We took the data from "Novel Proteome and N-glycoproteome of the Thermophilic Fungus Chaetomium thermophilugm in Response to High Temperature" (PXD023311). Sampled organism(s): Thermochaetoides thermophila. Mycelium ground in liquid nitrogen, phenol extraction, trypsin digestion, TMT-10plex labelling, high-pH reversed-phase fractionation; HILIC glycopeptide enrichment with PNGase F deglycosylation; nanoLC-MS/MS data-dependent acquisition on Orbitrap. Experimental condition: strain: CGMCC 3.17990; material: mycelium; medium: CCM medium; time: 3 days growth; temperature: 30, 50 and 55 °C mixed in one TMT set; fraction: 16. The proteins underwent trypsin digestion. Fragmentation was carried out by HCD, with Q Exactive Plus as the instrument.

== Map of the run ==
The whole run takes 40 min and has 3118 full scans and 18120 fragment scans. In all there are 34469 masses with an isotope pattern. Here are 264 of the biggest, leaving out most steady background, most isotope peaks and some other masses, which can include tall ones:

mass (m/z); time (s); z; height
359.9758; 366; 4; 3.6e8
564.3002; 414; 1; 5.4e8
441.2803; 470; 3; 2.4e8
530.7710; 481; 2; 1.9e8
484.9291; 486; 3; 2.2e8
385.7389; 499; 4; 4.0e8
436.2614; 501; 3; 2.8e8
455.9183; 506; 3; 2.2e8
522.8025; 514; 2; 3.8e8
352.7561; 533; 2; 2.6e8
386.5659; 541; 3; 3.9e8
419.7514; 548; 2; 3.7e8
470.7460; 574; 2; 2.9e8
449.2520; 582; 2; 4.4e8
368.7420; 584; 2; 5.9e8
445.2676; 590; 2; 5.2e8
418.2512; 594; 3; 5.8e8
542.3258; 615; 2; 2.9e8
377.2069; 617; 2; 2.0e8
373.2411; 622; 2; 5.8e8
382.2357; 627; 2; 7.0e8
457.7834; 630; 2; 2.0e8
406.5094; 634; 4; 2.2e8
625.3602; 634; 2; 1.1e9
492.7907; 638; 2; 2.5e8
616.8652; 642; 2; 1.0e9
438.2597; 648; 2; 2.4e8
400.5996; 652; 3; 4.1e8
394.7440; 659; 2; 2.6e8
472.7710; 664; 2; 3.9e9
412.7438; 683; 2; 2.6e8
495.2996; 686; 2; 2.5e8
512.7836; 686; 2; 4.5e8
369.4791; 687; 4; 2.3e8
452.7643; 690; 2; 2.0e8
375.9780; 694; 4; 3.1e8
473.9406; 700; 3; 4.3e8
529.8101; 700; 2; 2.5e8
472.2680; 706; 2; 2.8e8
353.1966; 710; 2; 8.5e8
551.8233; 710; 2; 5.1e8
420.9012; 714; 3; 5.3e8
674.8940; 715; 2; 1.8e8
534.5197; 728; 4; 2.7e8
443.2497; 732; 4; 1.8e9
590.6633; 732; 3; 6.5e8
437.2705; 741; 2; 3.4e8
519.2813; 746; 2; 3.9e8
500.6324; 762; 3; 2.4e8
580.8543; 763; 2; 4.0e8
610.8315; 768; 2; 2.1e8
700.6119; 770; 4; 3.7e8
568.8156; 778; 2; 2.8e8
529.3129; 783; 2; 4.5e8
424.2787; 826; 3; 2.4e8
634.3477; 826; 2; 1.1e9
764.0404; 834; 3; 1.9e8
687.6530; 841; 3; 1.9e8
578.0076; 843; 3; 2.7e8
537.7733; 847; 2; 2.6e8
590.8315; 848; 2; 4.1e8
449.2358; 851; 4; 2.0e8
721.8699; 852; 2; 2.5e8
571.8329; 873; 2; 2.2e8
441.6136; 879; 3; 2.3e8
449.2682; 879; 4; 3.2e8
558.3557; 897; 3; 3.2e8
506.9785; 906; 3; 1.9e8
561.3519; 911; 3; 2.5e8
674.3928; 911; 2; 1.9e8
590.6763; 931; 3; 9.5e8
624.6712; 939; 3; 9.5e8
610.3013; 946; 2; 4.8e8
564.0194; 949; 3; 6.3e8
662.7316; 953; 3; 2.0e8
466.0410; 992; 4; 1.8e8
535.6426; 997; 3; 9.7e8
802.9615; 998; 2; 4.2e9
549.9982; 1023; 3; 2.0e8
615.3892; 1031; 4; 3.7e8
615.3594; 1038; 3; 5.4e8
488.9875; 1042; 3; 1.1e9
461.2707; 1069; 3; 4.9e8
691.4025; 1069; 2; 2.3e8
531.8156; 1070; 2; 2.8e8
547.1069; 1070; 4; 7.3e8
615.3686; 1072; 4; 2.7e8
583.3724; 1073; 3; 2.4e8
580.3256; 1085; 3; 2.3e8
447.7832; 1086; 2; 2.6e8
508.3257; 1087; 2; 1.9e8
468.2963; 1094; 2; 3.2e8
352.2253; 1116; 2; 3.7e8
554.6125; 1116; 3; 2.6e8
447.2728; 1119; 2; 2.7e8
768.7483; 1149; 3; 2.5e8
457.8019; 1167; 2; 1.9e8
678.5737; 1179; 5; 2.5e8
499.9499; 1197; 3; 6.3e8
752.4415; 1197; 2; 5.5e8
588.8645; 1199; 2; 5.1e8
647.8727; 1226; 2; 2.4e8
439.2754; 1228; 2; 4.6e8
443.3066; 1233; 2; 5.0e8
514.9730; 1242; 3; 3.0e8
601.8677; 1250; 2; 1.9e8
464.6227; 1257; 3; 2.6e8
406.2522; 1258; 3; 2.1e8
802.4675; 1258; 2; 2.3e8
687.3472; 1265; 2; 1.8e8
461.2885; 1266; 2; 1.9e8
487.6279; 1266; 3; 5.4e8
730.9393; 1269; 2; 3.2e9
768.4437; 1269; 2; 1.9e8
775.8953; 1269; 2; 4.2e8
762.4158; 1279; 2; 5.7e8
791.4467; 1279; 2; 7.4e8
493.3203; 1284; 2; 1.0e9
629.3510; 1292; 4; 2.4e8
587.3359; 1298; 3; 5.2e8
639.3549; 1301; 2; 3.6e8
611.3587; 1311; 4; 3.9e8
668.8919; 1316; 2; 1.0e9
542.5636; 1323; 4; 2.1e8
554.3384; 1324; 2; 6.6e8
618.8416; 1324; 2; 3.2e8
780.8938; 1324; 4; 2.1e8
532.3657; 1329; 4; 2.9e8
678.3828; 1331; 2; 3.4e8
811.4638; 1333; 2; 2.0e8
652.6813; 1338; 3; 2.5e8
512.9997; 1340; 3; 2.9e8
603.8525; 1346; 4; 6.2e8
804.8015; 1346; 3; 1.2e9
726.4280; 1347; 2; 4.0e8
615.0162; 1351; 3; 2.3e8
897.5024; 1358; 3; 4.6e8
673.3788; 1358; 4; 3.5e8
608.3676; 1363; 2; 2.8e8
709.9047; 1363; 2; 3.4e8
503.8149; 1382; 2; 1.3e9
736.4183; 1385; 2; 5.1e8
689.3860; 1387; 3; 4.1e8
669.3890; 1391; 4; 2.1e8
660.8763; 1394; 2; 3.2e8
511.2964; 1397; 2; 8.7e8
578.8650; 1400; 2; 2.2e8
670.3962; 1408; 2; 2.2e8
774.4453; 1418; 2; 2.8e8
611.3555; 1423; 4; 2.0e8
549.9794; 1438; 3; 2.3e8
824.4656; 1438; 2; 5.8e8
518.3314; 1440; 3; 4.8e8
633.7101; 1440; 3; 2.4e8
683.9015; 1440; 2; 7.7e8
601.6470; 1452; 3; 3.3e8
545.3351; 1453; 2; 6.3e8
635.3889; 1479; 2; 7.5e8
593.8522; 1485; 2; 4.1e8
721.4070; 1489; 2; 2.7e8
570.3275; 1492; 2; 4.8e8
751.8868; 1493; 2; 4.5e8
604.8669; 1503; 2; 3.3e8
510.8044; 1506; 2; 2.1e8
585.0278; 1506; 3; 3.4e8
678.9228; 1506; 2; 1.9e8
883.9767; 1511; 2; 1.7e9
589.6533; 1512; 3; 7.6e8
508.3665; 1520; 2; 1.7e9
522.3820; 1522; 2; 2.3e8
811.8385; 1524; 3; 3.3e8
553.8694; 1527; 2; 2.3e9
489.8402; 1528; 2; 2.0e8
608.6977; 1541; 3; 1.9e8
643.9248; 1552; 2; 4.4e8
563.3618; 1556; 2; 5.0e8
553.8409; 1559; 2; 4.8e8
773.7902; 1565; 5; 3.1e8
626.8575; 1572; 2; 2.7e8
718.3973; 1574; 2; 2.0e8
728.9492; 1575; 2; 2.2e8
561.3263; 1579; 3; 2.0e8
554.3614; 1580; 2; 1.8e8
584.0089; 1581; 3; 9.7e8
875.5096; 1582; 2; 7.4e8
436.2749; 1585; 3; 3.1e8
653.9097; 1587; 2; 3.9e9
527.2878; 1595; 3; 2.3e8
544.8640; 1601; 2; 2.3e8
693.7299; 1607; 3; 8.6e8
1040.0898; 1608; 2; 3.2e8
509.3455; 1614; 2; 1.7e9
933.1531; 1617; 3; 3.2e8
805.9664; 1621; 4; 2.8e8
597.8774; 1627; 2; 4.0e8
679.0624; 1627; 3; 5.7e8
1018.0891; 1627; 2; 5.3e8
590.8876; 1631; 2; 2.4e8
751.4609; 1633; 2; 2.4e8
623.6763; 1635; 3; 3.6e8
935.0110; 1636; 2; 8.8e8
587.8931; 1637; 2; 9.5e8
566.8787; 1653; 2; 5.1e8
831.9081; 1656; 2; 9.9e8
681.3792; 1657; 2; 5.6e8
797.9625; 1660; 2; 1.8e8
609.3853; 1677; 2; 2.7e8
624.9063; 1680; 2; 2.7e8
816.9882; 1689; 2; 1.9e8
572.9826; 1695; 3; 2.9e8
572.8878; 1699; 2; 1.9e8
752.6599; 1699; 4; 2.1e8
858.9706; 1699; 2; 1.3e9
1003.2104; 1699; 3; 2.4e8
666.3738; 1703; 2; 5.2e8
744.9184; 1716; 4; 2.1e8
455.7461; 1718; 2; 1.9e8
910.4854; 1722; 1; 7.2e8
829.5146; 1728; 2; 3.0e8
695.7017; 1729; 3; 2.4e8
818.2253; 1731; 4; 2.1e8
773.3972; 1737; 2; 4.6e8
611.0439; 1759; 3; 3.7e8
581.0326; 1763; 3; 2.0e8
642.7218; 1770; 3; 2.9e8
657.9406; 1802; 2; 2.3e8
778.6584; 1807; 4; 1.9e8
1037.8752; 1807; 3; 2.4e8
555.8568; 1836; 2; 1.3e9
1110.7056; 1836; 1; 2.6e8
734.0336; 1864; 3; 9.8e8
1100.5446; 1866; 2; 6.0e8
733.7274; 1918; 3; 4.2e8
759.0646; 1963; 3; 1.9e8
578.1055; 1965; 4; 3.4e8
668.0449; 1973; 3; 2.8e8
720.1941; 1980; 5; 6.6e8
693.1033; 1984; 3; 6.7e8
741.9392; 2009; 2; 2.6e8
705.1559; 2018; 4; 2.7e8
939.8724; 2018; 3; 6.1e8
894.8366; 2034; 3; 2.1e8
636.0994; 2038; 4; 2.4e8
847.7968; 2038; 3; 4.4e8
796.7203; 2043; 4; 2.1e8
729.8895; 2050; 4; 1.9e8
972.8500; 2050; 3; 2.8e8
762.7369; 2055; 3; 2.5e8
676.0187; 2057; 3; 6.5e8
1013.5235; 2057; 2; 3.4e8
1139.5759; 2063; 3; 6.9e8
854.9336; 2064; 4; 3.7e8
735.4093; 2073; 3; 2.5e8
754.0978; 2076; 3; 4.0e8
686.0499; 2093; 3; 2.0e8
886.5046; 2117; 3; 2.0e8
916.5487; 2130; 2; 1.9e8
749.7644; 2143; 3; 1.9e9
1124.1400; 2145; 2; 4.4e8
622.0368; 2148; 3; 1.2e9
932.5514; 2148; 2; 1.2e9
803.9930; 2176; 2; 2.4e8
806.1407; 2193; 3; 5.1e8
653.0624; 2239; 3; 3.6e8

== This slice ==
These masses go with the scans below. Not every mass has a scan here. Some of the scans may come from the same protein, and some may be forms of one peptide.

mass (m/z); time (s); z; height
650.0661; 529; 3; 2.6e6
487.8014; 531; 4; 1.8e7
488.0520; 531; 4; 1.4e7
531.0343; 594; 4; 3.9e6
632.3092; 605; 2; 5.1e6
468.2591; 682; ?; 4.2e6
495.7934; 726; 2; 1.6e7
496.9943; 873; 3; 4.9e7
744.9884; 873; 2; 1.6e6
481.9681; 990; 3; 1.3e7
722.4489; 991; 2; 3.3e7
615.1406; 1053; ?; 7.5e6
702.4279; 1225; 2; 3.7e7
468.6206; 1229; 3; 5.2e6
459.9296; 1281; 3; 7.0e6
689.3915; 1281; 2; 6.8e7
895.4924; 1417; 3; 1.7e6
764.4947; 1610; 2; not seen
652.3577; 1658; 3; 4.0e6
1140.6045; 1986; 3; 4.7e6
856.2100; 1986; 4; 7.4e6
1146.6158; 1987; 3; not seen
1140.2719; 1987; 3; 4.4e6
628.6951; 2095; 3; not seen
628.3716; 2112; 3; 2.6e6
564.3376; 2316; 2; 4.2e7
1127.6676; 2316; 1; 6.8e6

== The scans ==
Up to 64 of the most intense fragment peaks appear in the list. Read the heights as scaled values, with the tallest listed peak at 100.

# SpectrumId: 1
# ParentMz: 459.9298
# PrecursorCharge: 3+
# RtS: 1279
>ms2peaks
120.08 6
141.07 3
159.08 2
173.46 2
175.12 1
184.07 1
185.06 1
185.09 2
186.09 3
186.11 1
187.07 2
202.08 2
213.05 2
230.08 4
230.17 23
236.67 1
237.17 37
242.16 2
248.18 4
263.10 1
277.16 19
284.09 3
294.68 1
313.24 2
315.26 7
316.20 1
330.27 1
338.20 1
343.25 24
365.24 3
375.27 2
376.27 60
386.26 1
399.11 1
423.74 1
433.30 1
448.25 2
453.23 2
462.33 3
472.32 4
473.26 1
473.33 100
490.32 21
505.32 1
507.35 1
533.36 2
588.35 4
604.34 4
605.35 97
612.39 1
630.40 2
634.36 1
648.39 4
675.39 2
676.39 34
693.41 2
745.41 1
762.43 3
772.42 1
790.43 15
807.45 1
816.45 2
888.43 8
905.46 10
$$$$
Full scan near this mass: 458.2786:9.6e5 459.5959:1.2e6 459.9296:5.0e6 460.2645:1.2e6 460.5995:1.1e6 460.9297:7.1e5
Suggested sequence: [TMT6plex]-LFDANDPK[TMT6plex], firm
Protein: Mitochondrial import inner membrane translocase subunit TIM16 (CTHT_0044620, G0S956, Chaetomium thermophilum)
Peak assignments: imm. F 120.08; int DA-CO 159.08; int AN 186.09; int DA 187.07; int ND-CO 202.08; int ND 230.08; cleaved tag 230.17; y2++ 237.17; int FD 263.10; y3++ 294.68; a1 315.26; b1 343.25; y1 376.27; a2 462.33; y2 473.33; b2 490.32; y3 588.35; b3 605.35; a4 648.39; b4 676.39; a5 762.43; b5-H2O 772.42; b5 790.43; b6-NH3 888.43; b6 905.46

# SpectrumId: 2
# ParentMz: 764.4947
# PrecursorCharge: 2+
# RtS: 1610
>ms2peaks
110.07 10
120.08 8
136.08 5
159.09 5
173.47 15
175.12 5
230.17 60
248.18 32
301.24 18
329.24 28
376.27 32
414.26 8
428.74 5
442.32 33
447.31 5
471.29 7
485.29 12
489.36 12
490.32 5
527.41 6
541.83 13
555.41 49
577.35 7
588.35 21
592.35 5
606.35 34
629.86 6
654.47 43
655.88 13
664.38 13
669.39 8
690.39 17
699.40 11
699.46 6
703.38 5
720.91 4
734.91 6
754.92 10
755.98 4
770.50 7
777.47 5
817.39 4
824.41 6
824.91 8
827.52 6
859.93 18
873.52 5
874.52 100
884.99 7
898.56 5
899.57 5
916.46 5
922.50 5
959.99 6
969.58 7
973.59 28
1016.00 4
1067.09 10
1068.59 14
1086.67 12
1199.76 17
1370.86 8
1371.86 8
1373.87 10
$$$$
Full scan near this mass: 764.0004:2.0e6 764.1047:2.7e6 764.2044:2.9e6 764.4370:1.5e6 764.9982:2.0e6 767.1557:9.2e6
Suggested sequence: [TMT6plex]-VLIVPLSSNK[TMT6plex], firm
Protein: glycine--tRNA ligase (CTHT_0023340, G0S4S3, Chaetomium thermophilum)
Peak assignments: cleaved tag 230.17; a1 301.24; b1 329.24; y1 376.27; b2 442.32; y2 490.32; a3 527.41; b3 555.41; y3 577.35; b4 654.47; y4 664.38; p-NH3++ 755.98; y5 777.47; y6 874.52; y7 973.59; y8 1086.67; y9 1199.76

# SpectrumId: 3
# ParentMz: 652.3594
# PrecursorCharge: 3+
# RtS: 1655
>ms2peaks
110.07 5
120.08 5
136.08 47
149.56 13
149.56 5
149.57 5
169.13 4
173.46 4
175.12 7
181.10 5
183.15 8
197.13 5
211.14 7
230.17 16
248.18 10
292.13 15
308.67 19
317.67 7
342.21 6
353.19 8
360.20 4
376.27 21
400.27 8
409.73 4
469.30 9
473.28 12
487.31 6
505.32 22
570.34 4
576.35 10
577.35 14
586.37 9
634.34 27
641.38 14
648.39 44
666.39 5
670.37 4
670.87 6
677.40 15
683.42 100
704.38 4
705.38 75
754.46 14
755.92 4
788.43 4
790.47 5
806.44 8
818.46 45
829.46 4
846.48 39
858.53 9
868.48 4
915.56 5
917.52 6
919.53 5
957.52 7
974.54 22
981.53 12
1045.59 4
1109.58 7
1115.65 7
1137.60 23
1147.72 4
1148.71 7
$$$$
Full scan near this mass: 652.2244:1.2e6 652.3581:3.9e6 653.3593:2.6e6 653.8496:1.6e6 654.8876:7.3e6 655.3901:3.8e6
Suggested sequence: [TMT6plex]-AVSM[Oxidation]ALYQYPILNAR, firm
Protein: Dihydrolipoamide acetyltransferase component of pyruvate dehydrogenase complex (CTHT_0009610, G0S0D3, Chaetomium thermophilum)
Peak assignments: imm. Y 136.08; y1 175.12; int PI-CO 183.15; int PI 211.14; cleaved tag 230.17; int YQ 292.13; y6++ 342.21; y3 360.20; b2 400.27; b3-H2O 469.30; y4 473.28; b3 487.31; b4-CH4SO 570.34; y5 586.37; b4 634.34; b5-CH4SO 641.38; y6-NH3 666.39; y6 683.42; b5 705.38; b6-CH4SO 754.46; a6 790.47; b6 818.46; y7-NH3 829.46; y7 846.48; b7-CH4SO 917.52; y8-NH3 957.52; y8 974.54; b7 981.53; b8-CH4SO 1045.59; b8 1109.58; y9 1137.60

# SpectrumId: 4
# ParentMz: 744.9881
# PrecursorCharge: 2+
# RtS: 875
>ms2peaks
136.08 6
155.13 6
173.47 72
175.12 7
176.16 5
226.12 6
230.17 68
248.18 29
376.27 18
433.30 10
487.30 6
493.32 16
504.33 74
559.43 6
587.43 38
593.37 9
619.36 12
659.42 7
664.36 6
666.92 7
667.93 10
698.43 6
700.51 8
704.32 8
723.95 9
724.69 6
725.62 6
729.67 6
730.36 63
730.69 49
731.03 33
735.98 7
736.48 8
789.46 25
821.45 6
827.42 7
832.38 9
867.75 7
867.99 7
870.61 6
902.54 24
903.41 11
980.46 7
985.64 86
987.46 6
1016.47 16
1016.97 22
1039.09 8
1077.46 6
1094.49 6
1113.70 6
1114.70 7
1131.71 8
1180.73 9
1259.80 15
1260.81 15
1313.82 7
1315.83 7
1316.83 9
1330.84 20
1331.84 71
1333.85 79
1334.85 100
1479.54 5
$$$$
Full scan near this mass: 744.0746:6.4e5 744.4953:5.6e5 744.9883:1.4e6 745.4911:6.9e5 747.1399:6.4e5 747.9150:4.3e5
Suggested sequence: [TMT6plex]-K[TMT6plex]IGIDQK[TMT6plex], good
Protein: glycine--tRNA ligase (CTHT_0023340, G0S4S3, Chaetomium thermophilum)
Peak assignments: cleaved tag 230.17; y1 376.27; y2-NH3 487.30; b5++ 493.32; y2 504.33; a1 559.43; b1 587.43; y3 619.36; b2 700.51; p-H2O++ 735.98; p-NH3++ 736.48; y5 789.46; b4 870.61; y6 902.54; b5 985.64; b6 1113.70; b6 isotope 1114.70

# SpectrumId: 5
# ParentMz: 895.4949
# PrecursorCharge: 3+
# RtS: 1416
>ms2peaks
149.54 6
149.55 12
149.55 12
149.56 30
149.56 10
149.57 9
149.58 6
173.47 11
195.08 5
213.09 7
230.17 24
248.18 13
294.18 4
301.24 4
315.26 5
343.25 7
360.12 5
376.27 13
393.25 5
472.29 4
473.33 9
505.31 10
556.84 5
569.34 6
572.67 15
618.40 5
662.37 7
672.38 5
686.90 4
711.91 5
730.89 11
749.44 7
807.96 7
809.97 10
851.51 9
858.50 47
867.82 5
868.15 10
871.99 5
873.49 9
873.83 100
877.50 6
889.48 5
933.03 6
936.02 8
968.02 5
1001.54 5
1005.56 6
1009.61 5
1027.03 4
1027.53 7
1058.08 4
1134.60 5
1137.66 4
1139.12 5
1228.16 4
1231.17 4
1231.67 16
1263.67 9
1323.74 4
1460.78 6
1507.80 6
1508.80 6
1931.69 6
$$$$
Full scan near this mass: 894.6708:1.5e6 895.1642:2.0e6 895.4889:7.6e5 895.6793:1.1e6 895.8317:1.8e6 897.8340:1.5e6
Suggested sequence: [TMT6plex]-IEAEM[Oxidation]K[TMT6plex]PYLEQQMIEK[TMT6plex] at M+1, firm
Protein: Mitochondrial import inner membrane translocase subunit TIM16 (CTHT_0044620, G0S956, Chaetomium thermophilum)
Peak assignments: cleaved tag 230.17; a1 315.26; b1 343.25; y1 376.27; b2 472.29; y2 505.31; y3 618.40; b4 672.38; y4 749.44; p-CH4SO+++ 873.83; y5 877.50; p-NH3+++ 889.48; y11++ 933.03; b12++ 968.02; y6 1005.56; y7 1134.60; y10 1507.80; y10 isotope 1508.80

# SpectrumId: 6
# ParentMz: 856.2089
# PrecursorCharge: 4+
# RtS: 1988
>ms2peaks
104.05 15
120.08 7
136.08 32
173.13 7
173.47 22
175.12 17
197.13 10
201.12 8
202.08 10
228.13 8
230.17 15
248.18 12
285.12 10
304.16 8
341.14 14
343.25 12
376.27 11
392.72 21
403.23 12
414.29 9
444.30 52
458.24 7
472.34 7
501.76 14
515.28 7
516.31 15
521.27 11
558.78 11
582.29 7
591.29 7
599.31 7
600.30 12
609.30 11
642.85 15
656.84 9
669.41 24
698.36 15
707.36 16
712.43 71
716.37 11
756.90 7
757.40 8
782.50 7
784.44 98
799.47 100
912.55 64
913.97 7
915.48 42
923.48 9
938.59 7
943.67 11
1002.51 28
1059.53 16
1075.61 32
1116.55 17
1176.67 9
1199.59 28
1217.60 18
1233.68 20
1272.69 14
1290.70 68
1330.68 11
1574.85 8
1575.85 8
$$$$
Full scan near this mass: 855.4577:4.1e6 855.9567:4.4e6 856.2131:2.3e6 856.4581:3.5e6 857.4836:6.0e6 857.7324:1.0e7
Suggested sequence: [TMT6plex]-LTPQDMSGGTITVSNIGNIGGTYLSPVIVER at M+3, good
Protein: Dihydrolipoamide acetyltransferase component of pyruvate dehydrogenase complex (CTHT_0009610, G0S0D3, Chaetomium thermophilum)
Peak assignments: imm. M 104.05; imm. Y 136.08; int TV-CO 173.13; y1 175.12; int PV 197.13; int TV 201.12; int SN 202.08; int NI 228.13; cleaved tag 230.17; y2 304.16; int PQD 341.14; b1 343.25; y3 403.23; b2 444.30; y4 516.31; b4 669.41; y6 712.43; b5 784.44; y7 799.47; y8 912.55; b6 915.48; b7 1002.51; b8 1059.53; y9 1075.61; b9 1116.55; y10 1176.67; b10-H2O 1199.59; b10 1217.60; y11 1233.68; y12-H2O 1272.69; y12 1290.70; b11 1330.68; y15 1574.85; y15 isotope 1575.85

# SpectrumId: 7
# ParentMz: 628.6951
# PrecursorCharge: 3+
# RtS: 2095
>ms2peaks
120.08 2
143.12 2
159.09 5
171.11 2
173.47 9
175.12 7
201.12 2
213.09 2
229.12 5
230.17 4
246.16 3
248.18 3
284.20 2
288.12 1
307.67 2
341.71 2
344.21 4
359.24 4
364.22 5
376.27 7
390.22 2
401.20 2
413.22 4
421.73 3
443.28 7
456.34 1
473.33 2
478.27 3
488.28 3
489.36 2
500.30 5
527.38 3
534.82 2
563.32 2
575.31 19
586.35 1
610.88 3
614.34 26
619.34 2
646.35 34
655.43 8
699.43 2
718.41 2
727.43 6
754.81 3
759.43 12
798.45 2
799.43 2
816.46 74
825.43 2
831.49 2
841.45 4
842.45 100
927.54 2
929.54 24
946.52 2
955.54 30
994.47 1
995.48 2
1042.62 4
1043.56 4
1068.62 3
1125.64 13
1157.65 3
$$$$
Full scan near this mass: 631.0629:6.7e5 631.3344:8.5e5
Suggested sequence: [TMT6plex]-NVGNLN[Deamidated]ILGIASELAR, firm
Protein: Dihydrolipoamide acetyltransferase component of pyruvate dehydrogenase complex (CTHT_0009610, G0S0D3, Chaetomium thermophilum)
Peak assignments: int LG-CO 143.12; int LG 171.11; y1 175.12; int LN[Deamidated]-CO 201.12; int LN[Deamidated] 229.12; cleaved tag 230.17; y2 246.16; int ILG 284.20; int ASE 288.12; b1 344.21; y3 359.24; int IASE 401.20; b2 443.28; y4 488.28; b3 500.30; y5 575.31; a4 586.35; b4 614.34; y6 646.35; a5 699.43; b5 727.43; y7 759.43; y8-H2O 798.45; y8-NH3 799.43; y8 816.46; b6-NH3 825.43; b6 842.45; a7 927.54; y9 929.54; b7 955.54; y10 1042.62; b8 1068.62; b9 1125.64; y11 1157.65

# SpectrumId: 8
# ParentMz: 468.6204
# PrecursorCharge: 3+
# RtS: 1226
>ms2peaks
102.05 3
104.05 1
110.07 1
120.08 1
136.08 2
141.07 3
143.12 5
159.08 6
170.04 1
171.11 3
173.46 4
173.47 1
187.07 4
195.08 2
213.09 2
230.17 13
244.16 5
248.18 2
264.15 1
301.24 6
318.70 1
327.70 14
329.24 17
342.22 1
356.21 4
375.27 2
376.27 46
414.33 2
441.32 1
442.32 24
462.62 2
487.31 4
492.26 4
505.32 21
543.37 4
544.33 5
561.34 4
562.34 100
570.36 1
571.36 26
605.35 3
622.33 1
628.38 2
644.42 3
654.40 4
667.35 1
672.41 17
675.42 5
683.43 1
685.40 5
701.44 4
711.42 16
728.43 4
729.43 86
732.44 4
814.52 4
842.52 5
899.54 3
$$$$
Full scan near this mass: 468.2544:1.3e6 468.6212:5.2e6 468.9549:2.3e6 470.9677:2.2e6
Suggested sequence: [TMT6plex]-VIETGLGEK[TMT6plex], firm
Protein: Delta(24(24(1)))-sterol reductase (CTHT_0066940, G0SGN2, Chaetomium thermophilum)
Peak assignments: imm. E 102.05; int TG-H2O 141.07; int GL-CO 143.12; int TG 159.08; int GL 171.11; int GE 187.07; cleaved tag 230.17; y2-H2O++ 244.16; a1 301.24; b1 329.24; y1 376.27; a2 414.33; b2 442.32; p-H2O+++ 462.62; y2-H2O 487.31; y2 505.32; a3 543.37; y3-H2O 544.33; y3 562.34; b3 571.36; a4 644.42; b4-H2O 654.40; b4 672.41; y4 675.42; a5 701.44; b5-H2O 711.42; b5 729.43; y5 732.44; a6 814.52; b6 842.52; b7 899.54

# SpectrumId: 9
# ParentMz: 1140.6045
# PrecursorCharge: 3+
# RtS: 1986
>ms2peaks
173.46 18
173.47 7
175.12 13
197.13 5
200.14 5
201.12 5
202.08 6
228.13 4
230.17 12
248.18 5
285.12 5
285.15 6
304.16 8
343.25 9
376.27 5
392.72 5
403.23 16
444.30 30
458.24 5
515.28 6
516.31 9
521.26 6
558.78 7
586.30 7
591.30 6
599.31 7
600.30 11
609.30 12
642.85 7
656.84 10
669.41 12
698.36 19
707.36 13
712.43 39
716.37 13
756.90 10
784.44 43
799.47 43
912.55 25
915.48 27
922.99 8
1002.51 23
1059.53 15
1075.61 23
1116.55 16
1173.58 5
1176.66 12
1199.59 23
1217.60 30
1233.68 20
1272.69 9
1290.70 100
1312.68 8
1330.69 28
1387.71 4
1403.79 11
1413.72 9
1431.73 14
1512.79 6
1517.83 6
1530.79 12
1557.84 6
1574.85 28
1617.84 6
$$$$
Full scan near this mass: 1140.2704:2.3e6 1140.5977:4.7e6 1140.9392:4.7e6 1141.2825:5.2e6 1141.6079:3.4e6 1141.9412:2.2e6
Suggested sequence: [TMT6plex]-LTPQDMSGGTITVSNIGNIGGTYLSPVIVER at M+1, firm
Protein: Dihydrolipoamide acetyltransferase component of pyruvate dehydrogenase complex (CTHT_0009610, G0S0D3, Chaetomium thermophilum)
Peak assignments: y1 175.12; int PV 197.13; int NI-CO 200.14; int TV 201.12; int SN 202.08; int NI 228.13; cleaved tag 230.17; int NIG 285.15; y2 304.16; b1 343.25; y3 403.23; b2 444.30; y4 516.31; b4 669.41; y6 712.43; b5 784.44; y7 799.47; y8 912.55; b6 915.48; b7 1002.51; b8 1059.53; y9 1075.61; b9 1116.55; y10 1176.66; b10-H2O 1199.59; b10 1217.60; y11 1233.68; y12-H2O 1272.69; y12 1290.70; b11-H2O 1312.68; b11 1330.69; y13 1403.79; b12-H2O 1413.72; b12 1431.73; b13-H2O 1512.79; y14 1517.83; b13 1530.79; y15-NH3 1557.84; y15 1574.85; b14 1617.84

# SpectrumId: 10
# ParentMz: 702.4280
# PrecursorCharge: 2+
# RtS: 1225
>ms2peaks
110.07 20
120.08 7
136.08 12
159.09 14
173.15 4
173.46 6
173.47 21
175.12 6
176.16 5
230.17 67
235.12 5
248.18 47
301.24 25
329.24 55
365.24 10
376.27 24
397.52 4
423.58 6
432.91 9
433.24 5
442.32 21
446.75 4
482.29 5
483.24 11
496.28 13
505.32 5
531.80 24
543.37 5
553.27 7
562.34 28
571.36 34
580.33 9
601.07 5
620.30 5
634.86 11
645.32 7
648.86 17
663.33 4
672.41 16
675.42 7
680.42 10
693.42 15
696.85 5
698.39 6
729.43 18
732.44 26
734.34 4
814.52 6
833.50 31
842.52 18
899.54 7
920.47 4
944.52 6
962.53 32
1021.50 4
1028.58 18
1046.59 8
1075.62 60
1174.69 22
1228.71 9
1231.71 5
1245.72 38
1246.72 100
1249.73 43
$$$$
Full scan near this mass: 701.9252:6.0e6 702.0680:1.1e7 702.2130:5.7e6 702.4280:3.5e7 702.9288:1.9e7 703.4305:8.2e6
Same neutral mass as scan 8, at another charge and at about the same time. The peaks in common include scan 8's b5, b6, b7, y1, y2, y3, y4 and y5.
Suggested sequence: [TMT6plex]-VIETGLGEK[TMT6plex], firm
Protein: Delta(24(24(1)))-sterol reductase (CTHT_0066940, G0SGN2, Chaetomium thermophilum)
Peak assignments: cleaved tag 230.17; a1 301.24; b1 329.24; y1 376.27; b2 442.32; y2 505.32; a3 543.37; y3 562.34; b3 571.36; b4 672.41; y4 675.42; p-H2O++ 693.42; b5 729.43; y5 732.44; a6 814.52; y6 833.50; b6 842.52; b7 899.54; y7-H2O 944.52; y7 962.53; b8 1028.58; y8 1075.62

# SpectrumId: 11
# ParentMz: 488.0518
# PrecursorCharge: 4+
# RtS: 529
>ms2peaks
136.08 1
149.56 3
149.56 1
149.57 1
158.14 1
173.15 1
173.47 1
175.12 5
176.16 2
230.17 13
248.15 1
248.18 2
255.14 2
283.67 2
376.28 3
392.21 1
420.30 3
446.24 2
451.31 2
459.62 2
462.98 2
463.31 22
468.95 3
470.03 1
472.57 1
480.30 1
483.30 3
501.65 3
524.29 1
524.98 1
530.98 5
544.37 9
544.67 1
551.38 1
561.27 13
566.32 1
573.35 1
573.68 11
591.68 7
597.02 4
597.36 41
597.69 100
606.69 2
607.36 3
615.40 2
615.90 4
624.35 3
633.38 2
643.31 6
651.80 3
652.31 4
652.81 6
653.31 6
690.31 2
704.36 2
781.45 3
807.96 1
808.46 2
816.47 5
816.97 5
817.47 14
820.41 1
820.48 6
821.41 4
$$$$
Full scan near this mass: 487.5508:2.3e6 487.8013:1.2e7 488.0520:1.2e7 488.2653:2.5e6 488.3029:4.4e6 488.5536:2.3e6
Suggested sequence: [TMT6plex]-SEDEK[TMT6plex]K[TMT6plex]PAK[TMT6plex] at M+1, firm
Protein: Delta(24(24(1)))-sterol reductase (CTHT_0066940, G0SGN2, Chaetomium thermophilum)
Peak assignments: cleaved tag 230.17; y1 376.28; y5+++ 420.30; b2 446.24; y4++ 451.31; y6+++ 463.31; b6+++ 468.95; p-H2O++++ 483.30; y7+++ 501.65; b5++ 524.29; b8+++ 524.98; y3 544.37; y8+++ 544.67; b3 561.27; b4 690.31

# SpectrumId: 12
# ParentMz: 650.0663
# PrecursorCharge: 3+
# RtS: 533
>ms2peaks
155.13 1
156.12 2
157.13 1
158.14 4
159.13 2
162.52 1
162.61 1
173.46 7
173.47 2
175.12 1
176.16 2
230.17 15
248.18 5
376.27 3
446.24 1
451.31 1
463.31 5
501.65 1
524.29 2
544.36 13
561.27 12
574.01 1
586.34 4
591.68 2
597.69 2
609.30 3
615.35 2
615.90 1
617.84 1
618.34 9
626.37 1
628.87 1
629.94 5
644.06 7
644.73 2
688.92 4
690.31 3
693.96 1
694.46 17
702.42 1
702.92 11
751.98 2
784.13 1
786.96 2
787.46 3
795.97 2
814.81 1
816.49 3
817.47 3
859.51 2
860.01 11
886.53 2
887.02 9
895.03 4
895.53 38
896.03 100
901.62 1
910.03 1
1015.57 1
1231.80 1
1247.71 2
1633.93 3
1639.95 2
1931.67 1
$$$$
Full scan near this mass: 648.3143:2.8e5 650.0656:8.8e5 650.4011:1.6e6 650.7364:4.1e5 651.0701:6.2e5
Suggested sequence: [TMT6plex]-SEDEK[TMT6plex]K[TMT6plex]PAK[TMT6plex], firm
Protein: Delta(24(24(1)))-sterol reductase (CTHT_0066940, G0SGN2, Chaetomium thermophilum)
Peak assignments: cleaved tag 230.17; y1 376.27; b2 446.24; y4++ 451.31; y6+++ 463.31; y7+++ 501.65; b5++ 524.29; y3 544.36; b3 561.27; y5++ 629.94; p-H2O+++ 644.06; b4 690.31; y6++ 694.46; b6++ 702.92; y7++ 751.98; b8++ 786.96; b8++ isotope 787.46; y8++ 816.49; y4 901.62

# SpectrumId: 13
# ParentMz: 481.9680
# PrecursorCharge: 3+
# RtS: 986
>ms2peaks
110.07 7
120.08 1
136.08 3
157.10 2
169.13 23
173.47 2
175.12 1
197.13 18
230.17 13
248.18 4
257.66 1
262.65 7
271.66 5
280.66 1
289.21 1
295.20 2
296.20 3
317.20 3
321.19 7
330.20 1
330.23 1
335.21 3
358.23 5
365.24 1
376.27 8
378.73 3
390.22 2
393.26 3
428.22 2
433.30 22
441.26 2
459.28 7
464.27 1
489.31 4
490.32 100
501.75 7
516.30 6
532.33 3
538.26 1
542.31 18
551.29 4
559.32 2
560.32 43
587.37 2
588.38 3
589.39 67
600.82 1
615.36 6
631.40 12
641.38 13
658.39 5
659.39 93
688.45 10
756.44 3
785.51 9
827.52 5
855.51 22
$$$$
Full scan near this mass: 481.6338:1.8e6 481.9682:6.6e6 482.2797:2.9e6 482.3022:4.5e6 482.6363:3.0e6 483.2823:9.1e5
Suggested sequence: [TMT6plex]-QTTVPVVGGK[TMT6plex], firm
Protein: proline--tRNA ligase (CTHT_0036140, G0S7A3, Chaetomium thermophilum)
Peak assignments: int VG 157.10; int VP-CO 169.13; int VP 197.13; cleaved tag 230.17; y4++ 295.20; int VPV 296.20; a1 330.23; b1 358.23; y1 376.27; y6++ 393.26; y2 433.30; b2-H2O 441.26; b2 459.28; y3 490.32; a3 532.33; b3-H2O 542.31; b3 560.32; y4 589.39; a4 631.40; b4-H2O 641.38; b4 659.39; y5 688.45; b5 756.44; y6 785.51; a6 827.52; b6 855.51

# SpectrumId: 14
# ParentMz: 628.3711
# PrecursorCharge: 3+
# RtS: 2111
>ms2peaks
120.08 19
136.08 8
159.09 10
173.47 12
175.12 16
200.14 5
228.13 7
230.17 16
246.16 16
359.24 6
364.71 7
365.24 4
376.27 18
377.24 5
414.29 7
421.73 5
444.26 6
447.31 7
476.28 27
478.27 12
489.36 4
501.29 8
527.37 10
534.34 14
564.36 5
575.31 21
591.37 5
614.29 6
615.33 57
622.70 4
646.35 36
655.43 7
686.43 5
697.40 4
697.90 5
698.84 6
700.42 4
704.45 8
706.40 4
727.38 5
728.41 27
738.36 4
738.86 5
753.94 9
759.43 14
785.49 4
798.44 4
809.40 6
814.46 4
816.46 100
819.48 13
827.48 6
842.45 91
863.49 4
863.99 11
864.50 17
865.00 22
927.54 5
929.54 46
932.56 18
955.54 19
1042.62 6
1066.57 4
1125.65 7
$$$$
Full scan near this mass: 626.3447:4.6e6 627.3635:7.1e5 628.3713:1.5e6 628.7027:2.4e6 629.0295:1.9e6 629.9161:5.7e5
Against scan 7, this peptide measures about 0.97 Da lighter. The peaks in common include scan 7's y2, y3, y5, y6, y7, y8, y9 and y10.
Suggested sequence: [TMT6plex]-NVGNLNILGIASELAR, good
Protein: Dihydrolipoamide acetyltransferase component of pyruvate dehydrogenase complex (CTHT_0009610, G0S0D3, Chaetomium thermophilum)
Peak assignments: y1 175.12; cleaved tag 230.17; y2 246.16; y3 359.24; y5 575.31; y6 646.35; y7 759.43; y8-H2O 798.44; y8 816.46; y9 929.54; y10 1042.62

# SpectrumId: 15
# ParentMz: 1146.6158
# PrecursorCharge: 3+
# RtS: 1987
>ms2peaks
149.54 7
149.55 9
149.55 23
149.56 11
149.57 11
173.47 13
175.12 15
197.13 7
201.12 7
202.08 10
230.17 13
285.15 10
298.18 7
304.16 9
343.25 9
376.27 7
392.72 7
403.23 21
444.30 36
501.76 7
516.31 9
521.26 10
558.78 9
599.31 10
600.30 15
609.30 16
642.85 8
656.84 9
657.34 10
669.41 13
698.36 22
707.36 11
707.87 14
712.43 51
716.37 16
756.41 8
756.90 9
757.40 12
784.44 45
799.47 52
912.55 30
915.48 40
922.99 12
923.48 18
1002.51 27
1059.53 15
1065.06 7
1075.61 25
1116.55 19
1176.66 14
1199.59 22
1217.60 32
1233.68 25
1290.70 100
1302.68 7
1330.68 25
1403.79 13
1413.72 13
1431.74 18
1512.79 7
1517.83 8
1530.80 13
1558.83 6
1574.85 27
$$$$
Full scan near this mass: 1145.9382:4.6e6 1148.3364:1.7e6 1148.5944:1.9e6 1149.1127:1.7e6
Suggested sequence: [TMT6plex]-LTPQDMSGGTITVSNIGNIGGTYLSP[Oxidation]VIVER at M+3, fair; else [TMT6plex]-LTPQDM[Oxidation]SGGTITVSNIGNIGGTYLSPVIVER at M+3, speculative
Protein: Dihydrolipoamide acetyltransferase component of pyruvate dehydrogenase complex (CTHT_0009610, G0S0D3, Chaetomium thermophilum)
Peak assignments, assuming the first: y1 175.12; int SGG 202.08; cleaved tag 230.17; int NIG 285.15; y2 304.16; b1 343.25; y3 403.23; b2 444.30; y4 516.31; b4 669.41; b5 784.44; b6 915.48; b7 1002.51; b8 1059.53; b9 1116.55; b10-H2O 1199.59; b10 1217.60; a11 1302.68; b11 1330.68; b12-H2O 1413.72; b12 1431.74; b13-H2O 1512.79; b13 1530.80

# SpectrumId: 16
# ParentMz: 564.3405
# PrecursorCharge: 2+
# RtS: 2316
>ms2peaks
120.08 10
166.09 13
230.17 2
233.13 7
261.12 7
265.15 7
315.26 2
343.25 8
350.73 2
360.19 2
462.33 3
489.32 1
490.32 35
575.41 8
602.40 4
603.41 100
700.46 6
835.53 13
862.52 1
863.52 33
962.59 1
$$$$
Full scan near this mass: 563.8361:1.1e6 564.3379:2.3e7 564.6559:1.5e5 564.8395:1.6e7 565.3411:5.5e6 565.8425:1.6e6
Suggested sequence: [TMT6plex]-LFIPYVF, firm
Protein: Delta(24(24(1)))-sterol reductase (CTHT_0066940, G0SGN2, Chaetomium thermophilum)
Peak assignments: imm. F 120.08; y1 166.09; cleaved tag 230.17; int PY-CO 233.13; int PY 261.12; y2 265.15; a1 315.26; b1 343.25; int PYV 360.19; a2 462.33; b2 490.32; a3 575.41; b3 603.41; b4 700.46; a5 835.53; b5 863.52; b6 962.59

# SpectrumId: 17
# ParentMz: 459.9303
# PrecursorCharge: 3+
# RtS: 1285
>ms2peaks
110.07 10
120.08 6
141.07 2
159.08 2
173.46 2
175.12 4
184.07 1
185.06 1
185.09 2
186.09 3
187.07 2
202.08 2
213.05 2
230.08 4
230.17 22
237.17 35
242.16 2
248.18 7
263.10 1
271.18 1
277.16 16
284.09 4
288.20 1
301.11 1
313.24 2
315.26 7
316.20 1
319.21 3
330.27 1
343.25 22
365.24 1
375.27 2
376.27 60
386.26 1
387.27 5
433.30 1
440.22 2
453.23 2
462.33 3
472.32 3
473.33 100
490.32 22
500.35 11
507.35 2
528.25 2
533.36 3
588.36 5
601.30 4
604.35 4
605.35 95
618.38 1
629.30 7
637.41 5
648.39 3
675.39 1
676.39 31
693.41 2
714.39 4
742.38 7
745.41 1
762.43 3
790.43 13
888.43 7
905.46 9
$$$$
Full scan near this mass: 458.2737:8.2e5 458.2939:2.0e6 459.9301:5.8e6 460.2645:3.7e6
The same precursor as scan 1 and at about the same time. Shared peaks include that scan's b3, b4, b5, b6, y1, y2, y2++ and y3.
Suggested sequence: [TMT6plex]-LFDANDPK[TMT6plex], firm
Protein: Mitochondrial import inner membrane translocase subunit TIM16 (CTHT_0044620, G0S956, Chaetomium thermophilum)
Peak assignments: imm. F 120.08; int DA-CO 159.08; int AN 186.09; int DA 187.07; int ND-CO 202.08; int ND 230.08; cleaved tag 230.17; y2++ 237.17; int FD 263.10; int DAN 301.11; a1 315.26; b1 343.25; y1 376.27; a2 462.33; y2 473.33; b2 490.32; y3 588.36; b3 605.35; a4 648.39; b4 676.39; a5 762.43; b5 790.43; b6-NH3 888.43; b6 905.46

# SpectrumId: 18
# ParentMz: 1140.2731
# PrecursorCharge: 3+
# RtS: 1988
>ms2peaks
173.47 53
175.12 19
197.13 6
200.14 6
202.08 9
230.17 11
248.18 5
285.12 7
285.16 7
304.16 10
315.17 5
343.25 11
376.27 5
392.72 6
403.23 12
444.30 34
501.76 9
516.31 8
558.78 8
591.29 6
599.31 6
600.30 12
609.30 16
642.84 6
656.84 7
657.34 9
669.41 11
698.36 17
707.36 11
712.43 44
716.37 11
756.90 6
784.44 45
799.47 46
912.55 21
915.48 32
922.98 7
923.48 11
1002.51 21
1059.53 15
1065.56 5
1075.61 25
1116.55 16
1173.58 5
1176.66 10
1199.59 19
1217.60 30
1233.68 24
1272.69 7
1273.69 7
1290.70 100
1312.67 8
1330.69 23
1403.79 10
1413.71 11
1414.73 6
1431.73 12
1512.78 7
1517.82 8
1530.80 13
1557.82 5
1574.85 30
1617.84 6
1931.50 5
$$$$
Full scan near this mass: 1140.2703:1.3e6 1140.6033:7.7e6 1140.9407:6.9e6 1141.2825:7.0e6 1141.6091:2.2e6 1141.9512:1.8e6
Suggested sequence: [TMT6plex]-LTPQDMSGGTITVSNIGNIGGTYLSPVIVER, firm
Protein: Dihydrolipoamide acetyltransferase component of pyruvate dehydrogenase complex (CTHT_0009610, G0S0D3, Chaetomium thermophilum)
Peak assignments: y1 175.12; int PV 197.13; int SN 202.08; cleaved tag 230.17; int NIG 285.16; y2 304.16; int SNI 315.17; b1 343.25; y3 403.23; b2 444.30; y4 516.31; b4 669.41; y6 712.43; b5 784.44; y7 799.47; y8 912.55; b6 915.48; b7 1002.51; b8 1059.53; y9 1075.61; b9 1116.55; y10 1176.66; b10-H2O 1199.59; b10 1217.60; y11 1233.68; y12-H2O 1272.69; y12-H2O isotope 1273.69; y12 1290.70; b11-H2O 1312.67; b11 1330.69; y13 1403.79; b12-H2O 1413.71; b12 1431.73; b13-H2O 1512.78; y14 1517.82; b13 1530.80; y15-NH3 1557.82; y15 1574.85; b14 1617.84

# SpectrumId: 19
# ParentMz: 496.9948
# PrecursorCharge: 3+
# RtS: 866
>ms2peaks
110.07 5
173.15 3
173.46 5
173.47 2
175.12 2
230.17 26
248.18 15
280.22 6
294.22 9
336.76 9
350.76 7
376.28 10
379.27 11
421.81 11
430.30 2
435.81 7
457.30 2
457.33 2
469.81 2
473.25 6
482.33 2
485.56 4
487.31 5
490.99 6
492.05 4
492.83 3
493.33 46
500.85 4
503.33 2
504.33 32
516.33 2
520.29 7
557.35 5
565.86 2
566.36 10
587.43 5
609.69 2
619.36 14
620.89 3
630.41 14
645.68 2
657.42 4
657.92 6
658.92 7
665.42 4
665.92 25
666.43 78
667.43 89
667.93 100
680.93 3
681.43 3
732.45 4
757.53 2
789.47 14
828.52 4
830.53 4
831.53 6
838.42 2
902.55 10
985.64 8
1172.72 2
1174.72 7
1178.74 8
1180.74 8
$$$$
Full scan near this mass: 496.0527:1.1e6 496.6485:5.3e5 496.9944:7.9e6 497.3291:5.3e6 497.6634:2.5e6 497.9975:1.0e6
Same neutral mass as scan 4, in a different charge state and at about the same time. Recurring here: that scan's b1, b5, b5++, y1, y2, y3, y5 and y6.
Suggested sequence: [TMT6plex]-K[TMT6plex]IGIDQK[TMT6plex], firm
Protein: glycine--tRNA ligase (CTHT_0023340, G0S4S3, Chaetomium thermophilum)
Peak assignments: cleaved tag 230.17; b1++ 294.22; b2++ 350.76; y1 376.28; b3++ 379.27; b4++ 435.81; y2-NH3 487.31; p-H2O+++ 490.99; b5++ 493.33; y2 504.33; b6++ 557.35; b1 587.43; y3 619.36; y4 732.45; b3 757.53; y5 789.47; y6 902.55; b5 985.64

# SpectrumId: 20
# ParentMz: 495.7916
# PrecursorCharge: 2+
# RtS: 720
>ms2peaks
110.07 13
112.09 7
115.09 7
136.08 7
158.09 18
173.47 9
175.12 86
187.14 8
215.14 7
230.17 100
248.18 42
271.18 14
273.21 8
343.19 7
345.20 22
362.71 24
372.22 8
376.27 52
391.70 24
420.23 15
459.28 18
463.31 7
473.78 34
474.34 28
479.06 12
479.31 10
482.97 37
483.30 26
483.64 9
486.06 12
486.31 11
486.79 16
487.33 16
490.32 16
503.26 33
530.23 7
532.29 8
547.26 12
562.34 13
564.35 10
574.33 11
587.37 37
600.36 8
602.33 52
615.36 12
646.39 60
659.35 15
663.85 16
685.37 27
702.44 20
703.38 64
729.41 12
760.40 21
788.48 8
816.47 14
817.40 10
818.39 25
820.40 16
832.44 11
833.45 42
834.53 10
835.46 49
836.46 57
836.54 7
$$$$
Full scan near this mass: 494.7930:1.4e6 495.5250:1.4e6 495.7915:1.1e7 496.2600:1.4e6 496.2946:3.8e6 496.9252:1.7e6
Suggested sequence: [TMT6plex]-DGTVTLR, good
Protein: glycine--tRNA ligase (CTHT_0023340, G0S4S3, Chaetomium thermophilum)
Peak assignments: imm. R-NH3 112.09; y1-NH3 158.09; y1 175.12; cleaved tag 230.17; y2-NH3 271.18; b1 345.20; y3-NH3 372.22; p-H2O++ 486.79; b3 503.26; b4 602.33; y6 646.39; b5-H2O 685.37; b5 703.38; a6 788.48; b6 816.47

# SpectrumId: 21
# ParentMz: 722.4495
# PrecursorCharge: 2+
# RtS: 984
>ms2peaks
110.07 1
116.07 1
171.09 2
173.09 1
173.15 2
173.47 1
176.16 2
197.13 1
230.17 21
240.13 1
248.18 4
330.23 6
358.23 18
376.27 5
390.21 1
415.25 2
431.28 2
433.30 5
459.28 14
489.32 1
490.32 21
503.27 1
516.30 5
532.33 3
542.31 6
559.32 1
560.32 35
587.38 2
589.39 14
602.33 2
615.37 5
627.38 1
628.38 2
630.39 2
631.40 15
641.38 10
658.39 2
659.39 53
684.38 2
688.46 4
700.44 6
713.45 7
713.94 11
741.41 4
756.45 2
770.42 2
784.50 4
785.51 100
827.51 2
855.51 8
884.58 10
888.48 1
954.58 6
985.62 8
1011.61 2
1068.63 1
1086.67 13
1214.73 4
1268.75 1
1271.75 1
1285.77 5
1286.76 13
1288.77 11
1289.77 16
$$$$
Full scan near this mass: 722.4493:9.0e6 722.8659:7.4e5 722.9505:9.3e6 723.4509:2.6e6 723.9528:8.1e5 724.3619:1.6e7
The same neutral mass as scan 13, at another charge and at about the same time. Shared peaks include that scan's b5, b6, y1, y2, y3, y4, y5 and y6.
Suggested sequence: [TMT6plex]-QTTVPVVGGK[TMT6plex], firm
Protein: proline--tRNA ligase (CTHT_0036140, G0S7A3, Chaetomium thermophilum)
Peak assignments: int VP 197.13; cleaved tag 230.17; a1 330.23; b1 358.23; y1 376.27; a2 431.28; y2 433.30; b2 459.28; y3 490.32; a3 532.33; b3-H2O 542.31; b3 560.32; y4 589.39; a4 631.40; b4-H2O 641.38; b4 659.39; y5 688.46; p-H2O++ 713.45; p-NH3++ 713.94; b5 756.45; y6 785.51; a6 827.51; b6 855.51; y7 884.58; b7 954.58; y8 985.62; b8 1011.61; y9 1086.67

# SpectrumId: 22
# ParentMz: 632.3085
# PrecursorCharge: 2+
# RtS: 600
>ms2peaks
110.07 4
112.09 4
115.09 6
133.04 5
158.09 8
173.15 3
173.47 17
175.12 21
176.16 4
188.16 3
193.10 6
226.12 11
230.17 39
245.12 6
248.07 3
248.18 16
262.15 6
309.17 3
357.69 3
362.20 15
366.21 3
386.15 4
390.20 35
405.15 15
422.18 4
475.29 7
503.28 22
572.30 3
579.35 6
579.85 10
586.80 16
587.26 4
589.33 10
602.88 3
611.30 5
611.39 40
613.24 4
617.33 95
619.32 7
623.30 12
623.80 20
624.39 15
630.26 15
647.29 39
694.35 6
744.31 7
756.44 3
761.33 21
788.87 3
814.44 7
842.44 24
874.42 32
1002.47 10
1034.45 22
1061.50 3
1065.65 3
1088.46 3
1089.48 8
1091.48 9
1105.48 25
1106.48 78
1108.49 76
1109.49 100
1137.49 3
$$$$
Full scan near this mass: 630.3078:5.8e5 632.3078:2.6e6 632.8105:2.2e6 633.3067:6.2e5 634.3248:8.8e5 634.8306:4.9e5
Suggested sequence: [TMT6plex]-C[Carbamidomethyl]LNPQC[Carbamidomethyl]SR, firm
Protein: proline--tRNA ligase (CTHT_0036140, G0S7A3, Chaetomium thermophilum)
Peak assignments: imm. R-NH3 112.09; imm. C(cam) 133.04; y1-NH3 158.09; y1 175.12; int PQ 226.12; cleaved tag 230.17; y2-NH3 245.12; int C[Carbamidomethyl]S 248.07; y2 262.15; a1 362.20; int PQC[Carbamidomethyl] 386.15; b1 390.20; y3-NH3 405.15; y3 422.18; a2 475.29; b2 503.28; a3 589.33; b3 617.33; p-H2O++ 623.30; p-NH3++ 623.80; y5-NH3 630.26; y5 647.29; y6-NH3 744.31; y6 761.33; a5 814.44; b5 842.44; y7 874.42; b6 1002.47

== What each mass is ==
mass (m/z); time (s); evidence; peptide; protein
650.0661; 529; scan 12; [TMT6plex]-SEDEK[TMT6plex]K[TMT6plex]PAK[TMT6plex]; Delta(24(24(1)))-sterol reductase (G0SGN2)
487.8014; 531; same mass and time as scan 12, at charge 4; [TMT6plex]-SEDEK[TMT6plex]K[TMT6plex]PAK[TMT6plex]; Delta(24(24(1)))-sterol reductase (G0SGN2)
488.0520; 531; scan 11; [TMT6plex]-SEDEK[TMT6plex]K[TMT6plex]PAK[TMT6plex] at M+1; Delta(24(24(1)))-sterol reductase (G0SGN2)
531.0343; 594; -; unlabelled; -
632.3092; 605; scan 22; [TMT6plex]-C[Carbamidomethyl]LNPQC[Carbamidomethyl]SR; proline--tRNA ligase (G0S7A3)
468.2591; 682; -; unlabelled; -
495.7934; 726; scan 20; [TMT6plex]-DGTVTLR; glycine--tRNA ligase (G0S4S3)
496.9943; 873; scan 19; [TMT6plex]-K[TMT6plex]IGIDQK[TMT6plex]; glycine--tRNA ligase (G0S4S3)
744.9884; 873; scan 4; [TMT6plex]-K[TMT6plex]IGIDQK[TMT6plex]; glycine--tRNA ligase (G0S4S3)
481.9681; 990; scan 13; [TMT6plex]-QTTVPVVGGK[TMT6plex]; proline--tRNA ligase (G0S7A3)
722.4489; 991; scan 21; [TMT6plex]-QTTVPVVGGK[TMT6plex]; proline--tRNA ligase (G0S7A3)
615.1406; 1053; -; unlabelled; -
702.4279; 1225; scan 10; [TMT6plex]-VIETGLGEK[TMT6plex]; Delta(24(24(1)))-sterol reductase (G0SGN2)
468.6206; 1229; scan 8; [TMT6plex]-VIETGLGEK[TMT6plex]; Delta(24(24(1)))-sterol reductase (G0SGN2)
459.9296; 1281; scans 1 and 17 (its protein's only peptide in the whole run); [TMT6plex]-LFDANDPK[TMT6plex]; Mitochondrial import inner membrane translocase subunit TIM16 (G0S956) (rests on one peptide)
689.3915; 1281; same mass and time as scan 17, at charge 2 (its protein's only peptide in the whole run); [TMT6plex]-LFDANDPK[TMT6plex]; Mitochondrial import inner membrane translocase subunit TIM16 (G0S956) (rests on one peptide)
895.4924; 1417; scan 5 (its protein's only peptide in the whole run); [TMT6plex]-IEAEM[Oxidation]K[TMT6plex]PYLEQQMIEK[TMT6plex] at M+1; Mitochondrial import inner membrane translocase subunit TIM16 (G0S956) (rests on one peptide)
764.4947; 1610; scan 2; [TMT6plex]-VLIVPLSSNK[TMT6plex]; glycine--tRNA ligase (G0S4S3)
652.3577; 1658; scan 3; [TMT6plex]-AVSM[Oxidation]ALYQYPILNAR; Dihydrolipoamide acetyltransferase component of pyruvate dehydrogenase complex (G0S0D3)
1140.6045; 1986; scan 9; [TMT6plex]-LTPQDMSGGTITVSNIGNIGGTYLSPVIVER at M+1; Dihydrolipoamide acetyltransferase component of pyruvate dehydrogenase complex (G0S0D3)
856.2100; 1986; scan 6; [TMT6plex]-LTPQDMSGGTITVSNIGNIGGTYLSPVIVER at M+3; Dihydrolipoamide acetyltransferase component of pyruvate dehydrogenase complex (G0S0D3)
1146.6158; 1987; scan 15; [TMT6plex]-LTPQDMSGGTITVSNIGNIGGTYLSP[Oxidation]VIVER at M+3 (site uncertain); Dihydrolipoamide acetyltransferase component of pyruvate dehydrogenase complex (G0S0D3)
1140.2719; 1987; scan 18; [TMT6plex]-LTPQDMSGGTITVSNIGNIGGTYLSPVIVER; Dihydrolipoamide acetyltransferase component of pyruvate dehydrogenase complex (G0S0D3)
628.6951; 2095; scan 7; [TMT6plex]-NVGNLN[Deamidated]ILGIASELAR; Dihydrolipoamide acetyltransferase component of pyruvate dehydrogenase complex (G0S0D3)
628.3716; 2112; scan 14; [TMT6plex]-NVGNLNILGIASELAR; Dihydrolipoamide acetyltransferase component of pyruvate dehydrogenase complex (G0S0D3)
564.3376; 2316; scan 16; [TMT6plex]-LFIPYVF; Delta(24(24(1)))-sterol reductase (G0SGN2)
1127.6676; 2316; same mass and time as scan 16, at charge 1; [TMT6plex]-LFIPYVF; Delta(24(24(1)))-sterol reductase (G0SGN2)

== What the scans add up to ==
- Scans 1, 5 and 17: 2 peptides of Mitochondrial import inner membrane translocase subunit TIM16 (CTHT_0044620, G0S956, Chaetomium thermophilum). These scans cover residues 86-93 and 111-126 of its 140 residues.
- Scans 2, 4, 19 and 20: 3 peptides of glycine--tRNA ligase (CTHT_0023340, G0S4S3, Chaetomium thermophilum). These scans cover residues 343-349, 546-555 and 609-615 of its 664 residues.
- Scans 3, 6, 7, 9, 14, 15 and 18: 3 peptides of Dihydrolipoamide acetyltransferase component of pyruvate dehydrogenase complex (CTHT_0009610, G0S0D3, Chaetomium thermophilum). These scans cover residues 335-349, 387-402 and 412-442 of its 512 residues.
- Scans 8, 10, 11, 12 and 16: 3 peptides of Delta(24(24(1)))-sterol reductase (CTHT_0066940, G0SGN2, Chaetomium thermophilum). These scans cover residues 99-107, 475-483 and 559-565 of its 565 residues.
- Scans 13, 21 and 22: 2 peptides of proline--tRNA ligase (CTHT_0036140, G0S7A3, Chaetomium thermophilum). These scans cover residues 23-32 and 527-534 of its 546 residues.